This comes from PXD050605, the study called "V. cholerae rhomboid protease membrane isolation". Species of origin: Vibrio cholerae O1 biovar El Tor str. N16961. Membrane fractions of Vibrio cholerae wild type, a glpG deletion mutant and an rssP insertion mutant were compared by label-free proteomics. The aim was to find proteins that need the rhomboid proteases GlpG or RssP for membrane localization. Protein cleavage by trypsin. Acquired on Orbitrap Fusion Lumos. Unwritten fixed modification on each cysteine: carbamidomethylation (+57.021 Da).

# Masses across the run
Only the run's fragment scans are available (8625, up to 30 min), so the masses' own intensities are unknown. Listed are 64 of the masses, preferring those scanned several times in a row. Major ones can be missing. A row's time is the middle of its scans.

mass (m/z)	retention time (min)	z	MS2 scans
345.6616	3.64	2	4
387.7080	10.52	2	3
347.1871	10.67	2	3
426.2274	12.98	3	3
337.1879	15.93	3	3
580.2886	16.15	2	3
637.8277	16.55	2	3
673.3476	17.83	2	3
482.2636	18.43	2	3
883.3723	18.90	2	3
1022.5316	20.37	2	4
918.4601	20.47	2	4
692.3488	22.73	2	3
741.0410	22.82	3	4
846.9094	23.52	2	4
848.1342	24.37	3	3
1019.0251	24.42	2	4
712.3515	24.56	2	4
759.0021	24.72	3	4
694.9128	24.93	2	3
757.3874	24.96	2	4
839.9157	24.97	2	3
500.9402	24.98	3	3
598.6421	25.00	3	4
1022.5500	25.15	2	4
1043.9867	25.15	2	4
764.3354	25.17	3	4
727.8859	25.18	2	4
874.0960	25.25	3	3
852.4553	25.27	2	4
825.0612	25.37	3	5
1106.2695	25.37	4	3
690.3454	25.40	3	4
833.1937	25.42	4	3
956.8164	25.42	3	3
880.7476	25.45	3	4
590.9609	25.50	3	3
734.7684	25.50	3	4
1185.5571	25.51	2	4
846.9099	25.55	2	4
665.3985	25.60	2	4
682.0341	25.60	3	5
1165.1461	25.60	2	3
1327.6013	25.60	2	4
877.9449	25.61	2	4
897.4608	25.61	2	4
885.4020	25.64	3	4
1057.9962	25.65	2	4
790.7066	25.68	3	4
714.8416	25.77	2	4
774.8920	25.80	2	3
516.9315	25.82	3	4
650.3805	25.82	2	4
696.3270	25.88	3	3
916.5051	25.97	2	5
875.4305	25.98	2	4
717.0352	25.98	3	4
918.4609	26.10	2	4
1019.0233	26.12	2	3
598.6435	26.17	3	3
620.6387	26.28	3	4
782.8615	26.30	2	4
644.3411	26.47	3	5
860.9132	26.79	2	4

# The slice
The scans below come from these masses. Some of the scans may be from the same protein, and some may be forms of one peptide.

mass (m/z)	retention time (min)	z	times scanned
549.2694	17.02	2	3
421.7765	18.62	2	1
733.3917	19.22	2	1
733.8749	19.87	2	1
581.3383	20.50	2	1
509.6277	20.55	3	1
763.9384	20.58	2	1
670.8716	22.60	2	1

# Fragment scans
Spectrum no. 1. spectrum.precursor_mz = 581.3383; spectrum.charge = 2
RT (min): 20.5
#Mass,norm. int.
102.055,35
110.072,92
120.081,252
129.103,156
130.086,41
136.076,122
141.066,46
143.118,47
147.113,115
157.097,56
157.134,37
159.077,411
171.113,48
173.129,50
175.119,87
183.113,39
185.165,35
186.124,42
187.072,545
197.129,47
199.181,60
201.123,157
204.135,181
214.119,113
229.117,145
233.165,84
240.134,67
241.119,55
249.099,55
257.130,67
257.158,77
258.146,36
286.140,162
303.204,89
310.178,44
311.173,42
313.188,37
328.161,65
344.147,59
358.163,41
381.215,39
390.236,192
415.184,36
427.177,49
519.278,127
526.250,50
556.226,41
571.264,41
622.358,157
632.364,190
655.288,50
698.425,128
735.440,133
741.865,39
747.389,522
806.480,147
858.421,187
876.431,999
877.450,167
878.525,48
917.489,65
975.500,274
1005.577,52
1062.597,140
Fragment assignments: 147.11 y1, 310.18 y2, 381.22 y3, 622.36 y6, 735.44 y7, 806.48 y8, 1005.58 y11, 1062.60 y12, 157.10 b2, 214.12 b3, 130.09 y1-NH3, 129.10 a2, 186.12 a3, 136.08 imm Y
Call: VGGAAALGALAYK (fairly high)
Source protein: Inner membrane protein (VC_0873, Q9KTM9)

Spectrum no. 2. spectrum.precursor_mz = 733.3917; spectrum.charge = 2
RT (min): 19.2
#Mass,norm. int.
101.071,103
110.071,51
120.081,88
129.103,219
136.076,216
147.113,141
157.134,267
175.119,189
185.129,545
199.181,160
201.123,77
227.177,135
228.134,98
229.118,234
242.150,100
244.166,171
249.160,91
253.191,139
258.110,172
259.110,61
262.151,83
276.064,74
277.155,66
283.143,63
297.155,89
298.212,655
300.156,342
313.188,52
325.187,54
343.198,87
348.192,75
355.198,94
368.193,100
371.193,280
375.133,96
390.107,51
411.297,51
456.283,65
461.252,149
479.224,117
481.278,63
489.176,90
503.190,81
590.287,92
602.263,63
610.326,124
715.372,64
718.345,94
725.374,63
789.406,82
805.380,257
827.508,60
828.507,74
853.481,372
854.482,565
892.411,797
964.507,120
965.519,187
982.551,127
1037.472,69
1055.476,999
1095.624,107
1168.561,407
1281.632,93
Fragment assignments: 175.12 y1, 461.25 y4, 590.29 y5, 718.35 y6, 805.38 y7, 892.41 y8, 1055.48 y9, 1168.56 y10, 1281.63 y11, 185.13 b2, 298.21 b3, 411.30 b4, 1037.47 y9-H2O, 157.13 a2, 199.18 int(LL-CO), 227.18 int(LL), 249.16 int(LY-CO), 258.11 int(QE), 277.16 int(LY), 101.07 imm Q, 136.08 imm Y
Call: ALLLYSSQEGQTR (fairly high)
Source protein: Protoporphyrinogen IX dehydrogenase [quinone] (hemG, Q9KNI4)

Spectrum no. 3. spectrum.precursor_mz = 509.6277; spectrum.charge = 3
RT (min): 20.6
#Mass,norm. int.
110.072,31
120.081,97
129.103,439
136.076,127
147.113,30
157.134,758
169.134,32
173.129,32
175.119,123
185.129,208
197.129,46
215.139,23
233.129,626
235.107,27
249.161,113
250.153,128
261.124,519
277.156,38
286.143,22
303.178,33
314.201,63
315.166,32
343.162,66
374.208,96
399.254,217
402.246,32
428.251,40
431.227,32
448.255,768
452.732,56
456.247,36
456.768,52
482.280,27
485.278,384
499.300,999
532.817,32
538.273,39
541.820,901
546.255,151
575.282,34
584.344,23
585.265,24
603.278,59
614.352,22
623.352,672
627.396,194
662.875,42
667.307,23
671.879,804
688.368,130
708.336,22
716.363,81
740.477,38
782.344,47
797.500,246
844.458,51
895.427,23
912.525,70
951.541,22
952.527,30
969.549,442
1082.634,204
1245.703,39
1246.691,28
Fragment assignments: 175.12 y1, 303.18 y2, 402.25 y3, 499.30 y4, 250.15 y4 2+, 627.40 y5, 314.20 y5 2+, 740.48 y6, 797.50 y7, 399.25 y7 2+, 912.53 y8, 456.77 y8 2+, 969.55 y9, 485.28 y9 2+, 1082.63 y10, 541.82 y10 2+, 1245.70 y11, 623.35 y11 2+, 671.88 y12 2+, 185.13 b2, 448.26 y8-NH3 2+, 951.54 y9-H2O, 952.53 y9-NH3, 532.82 y10-H2O 2+, 614.35 y11-H2O 2+, 662.88 y12-H2O 2+, 157.13 a2, 169.13 int(PV-CO), 197.13 int(PV), 233.13 int(PY-CO), 249.16 int(YI-CO), 261.12 int(PY), 277.16 int(YI), 343.16 int(IGDG), 374.21 int(LPY), 431.23 int(PYIG), 546.26 int(PYIGD), 603.28 int(PYIGDG), 136.08 imm Y
Call: ALPYIGDGLKPVQR (high)
Source protein: DNA topoisomerase 4 subunit A (parC, Q9KPE0)

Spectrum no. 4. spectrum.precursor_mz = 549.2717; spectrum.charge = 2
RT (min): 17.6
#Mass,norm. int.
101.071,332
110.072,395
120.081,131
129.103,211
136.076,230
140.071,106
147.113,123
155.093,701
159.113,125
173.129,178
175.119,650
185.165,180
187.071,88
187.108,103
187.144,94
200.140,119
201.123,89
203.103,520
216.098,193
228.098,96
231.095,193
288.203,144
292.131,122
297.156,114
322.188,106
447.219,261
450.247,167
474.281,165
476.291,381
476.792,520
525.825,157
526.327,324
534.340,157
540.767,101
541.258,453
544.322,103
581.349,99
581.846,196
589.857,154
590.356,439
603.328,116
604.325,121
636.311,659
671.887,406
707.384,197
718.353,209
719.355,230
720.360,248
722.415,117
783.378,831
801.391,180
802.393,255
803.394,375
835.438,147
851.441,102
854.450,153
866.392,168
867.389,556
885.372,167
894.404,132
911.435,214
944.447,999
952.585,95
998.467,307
Fragment assignments: 175.12 y1, 322.19 y2, 450.25 y3, 636.31 y5, 783.38 y6, 911.44 y7, 998.47 y8, 187.11 b2, 894.40 y7-NH3, 447.22 y7-H2O 2+, 297.16 b3-H2O, 159.11 a2, 540.77 parent-NH3 2+, 101.07 imm Q, 120.08 imm F
Call: VSQFGEQFR (high)
Source protein: Protoporphyrinogen IX dehydrogenase [quinone] (hemG, Q9KNI4)

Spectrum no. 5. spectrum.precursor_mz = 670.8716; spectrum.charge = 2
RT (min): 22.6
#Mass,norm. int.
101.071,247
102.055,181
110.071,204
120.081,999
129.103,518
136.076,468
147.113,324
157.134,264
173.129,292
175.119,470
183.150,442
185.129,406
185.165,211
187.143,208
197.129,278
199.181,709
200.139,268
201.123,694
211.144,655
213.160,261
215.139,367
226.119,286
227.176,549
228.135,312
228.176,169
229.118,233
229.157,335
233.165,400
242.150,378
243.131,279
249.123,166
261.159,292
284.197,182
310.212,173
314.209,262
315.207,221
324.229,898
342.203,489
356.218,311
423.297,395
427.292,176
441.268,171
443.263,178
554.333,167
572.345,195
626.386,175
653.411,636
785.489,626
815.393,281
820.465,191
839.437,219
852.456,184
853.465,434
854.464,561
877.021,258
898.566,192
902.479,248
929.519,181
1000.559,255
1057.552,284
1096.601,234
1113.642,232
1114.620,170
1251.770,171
Fragment assignments: 175.12 y1, 839.44 y7, 1057.55 y9, 185.13 b2, 284.20 b3, 157.13 a2, 120.08 imm F, 136.08 imm Y
Call: IAVFAGALYYPR (fairly high)
Source protein: Protoporphyrinogen IX dehydrogenase [quinone] (hemG, Q9KNI4)

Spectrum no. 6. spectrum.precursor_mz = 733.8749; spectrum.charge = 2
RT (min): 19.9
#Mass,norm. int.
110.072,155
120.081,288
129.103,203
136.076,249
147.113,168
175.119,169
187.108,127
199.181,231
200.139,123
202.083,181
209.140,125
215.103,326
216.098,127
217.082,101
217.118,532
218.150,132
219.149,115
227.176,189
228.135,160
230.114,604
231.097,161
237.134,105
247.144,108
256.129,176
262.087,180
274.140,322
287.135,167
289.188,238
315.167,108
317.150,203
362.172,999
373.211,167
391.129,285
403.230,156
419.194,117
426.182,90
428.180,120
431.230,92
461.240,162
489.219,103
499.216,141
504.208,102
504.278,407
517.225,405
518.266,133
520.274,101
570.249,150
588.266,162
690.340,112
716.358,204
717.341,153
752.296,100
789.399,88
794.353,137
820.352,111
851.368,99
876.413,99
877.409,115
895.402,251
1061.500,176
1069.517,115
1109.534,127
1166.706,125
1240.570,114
Fragment assignments: 147.11 y1, 794.35 y8, 895.40 y9, 1109.53 y11, 1240.57 y12, 227.18 b2, 129.10 y1-H2O, 217.12 y2-NH3, 199.18 a2
Call: LIMTLTGGETDTSK (fairly high)
Source protein: Protoporphyrinogen IX dehydrogenase [quinone] (hemG, Q9KNI4)

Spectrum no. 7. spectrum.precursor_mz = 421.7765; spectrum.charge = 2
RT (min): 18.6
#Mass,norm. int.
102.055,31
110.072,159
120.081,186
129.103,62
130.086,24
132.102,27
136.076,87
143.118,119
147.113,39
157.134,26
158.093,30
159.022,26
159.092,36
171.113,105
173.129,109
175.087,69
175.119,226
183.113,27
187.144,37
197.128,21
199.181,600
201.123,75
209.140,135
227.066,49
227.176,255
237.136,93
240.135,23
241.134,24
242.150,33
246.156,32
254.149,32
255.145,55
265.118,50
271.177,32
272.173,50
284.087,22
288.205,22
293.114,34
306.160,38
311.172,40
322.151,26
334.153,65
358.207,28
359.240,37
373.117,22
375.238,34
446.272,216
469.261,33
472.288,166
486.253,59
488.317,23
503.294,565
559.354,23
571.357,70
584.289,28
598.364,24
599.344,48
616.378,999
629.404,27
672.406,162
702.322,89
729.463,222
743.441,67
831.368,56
Fragment assignments: 175.12 y1, 288.21 y2, 375.24 y3, 446.27 y4, 503.29 y5, 616.38 y6, 729.46 y7, 227.18 b2, 158.09 y1-NH3, 271.18 y2-NH3, 358.21 y3-NH3, 598.36 y6-H2O, 199.18 a2, 143.12 int(IG-CO), 171.11 int(IG), 173.13 int(SI-CO), 183.11 int(SI-H2O), 201.12 int(SI), 242.15 int(IGA)
Call: ILIGASIR (high)
Source protein: Protoporphyrinogen IX dehydrogenase [quinone] (hemG, Q9KNI4)

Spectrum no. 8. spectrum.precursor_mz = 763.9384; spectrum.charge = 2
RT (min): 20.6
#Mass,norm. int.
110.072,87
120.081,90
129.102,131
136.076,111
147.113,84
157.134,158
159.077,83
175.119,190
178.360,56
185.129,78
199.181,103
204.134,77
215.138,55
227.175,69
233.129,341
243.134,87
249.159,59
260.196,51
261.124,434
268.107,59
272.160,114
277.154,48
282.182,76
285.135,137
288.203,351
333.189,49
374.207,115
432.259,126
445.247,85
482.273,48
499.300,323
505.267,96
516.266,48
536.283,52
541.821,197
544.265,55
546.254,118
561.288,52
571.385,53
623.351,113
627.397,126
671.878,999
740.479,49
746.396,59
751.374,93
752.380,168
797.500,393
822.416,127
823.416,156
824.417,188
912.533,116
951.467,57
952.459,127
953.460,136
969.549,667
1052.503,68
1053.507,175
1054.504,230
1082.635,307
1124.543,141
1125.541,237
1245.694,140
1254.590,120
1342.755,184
Same neutral mass as scan 3, at another charge and at about the same time. Shared peaks include scan 3's y7, y8, y9, y10, y10 2+, y11, y11 2+ and y12 2+.
Fragment assignments: 175.12 y1, 499.30 y4, 627.40 y5, 740.48 y6, 797.50 y7, 912.53 y8, 969.55 y9, 1082.64 y10, 541.82 y10 2+, 1245.69 y11, 623.35 y11 2+, 1342.76 y12, 671.88 y12 2+, 185.13 b2, 282.18 b3, 445.25 b4, 482.27 y4-NH3, 157.13 a2, 233.13 int(PY-CO), 249.16 int(YI-CO), 261.12 int(PY), 277.15 int(YI), 374.21 int(LPY), 546.25 int(PYIGD), 136.08 imm Y
Call: ALPYIGDGLKPVQR (high)
Source protein: DNA topoisomerase 4 subunit A (parC, Q9KPE0)
Probably mixed in: SALEATEAGFDVGTR (2+), giving 159.08 b2, 272.16 b3, 333.19 y3, 432.26 y4, 751.37 y7, 822.42 y8, 1052.50 y10

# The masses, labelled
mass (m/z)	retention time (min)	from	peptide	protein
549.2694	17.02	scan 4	VSQFGEQFR	hemG
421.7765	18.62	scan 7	ILIGASIR	hemG
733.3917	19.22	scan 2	ALLLYSSQEGQTR	hemG
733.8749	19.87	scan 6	LIMTLTGGETDTSK	hemG
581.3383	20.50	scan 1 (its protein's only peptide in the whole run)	VGGAAALGALAYK	Inner membrane protein (Q9KTM9) (rests on one peptide)
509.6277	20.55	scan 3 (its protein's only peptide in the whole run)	ALPYIGDGLKPVQR	parC (rests on one peptide)
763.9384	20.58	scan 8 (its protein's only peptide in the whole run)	ALPYIGDGLKPVQR	parC (rests on one peptide)
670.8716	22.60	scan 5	IAVFAGALYYPR	hemG

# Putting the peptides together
- Scans 2, 4, 5, 6 and 7: 5 peptides of Protoporphyrinogen IX dehydrogenase [quinone] (hemG, Q9KNI4). These scans cover residues 3-15, 49-56, 119-130, 141-154 and 164-172 of its 174 residues.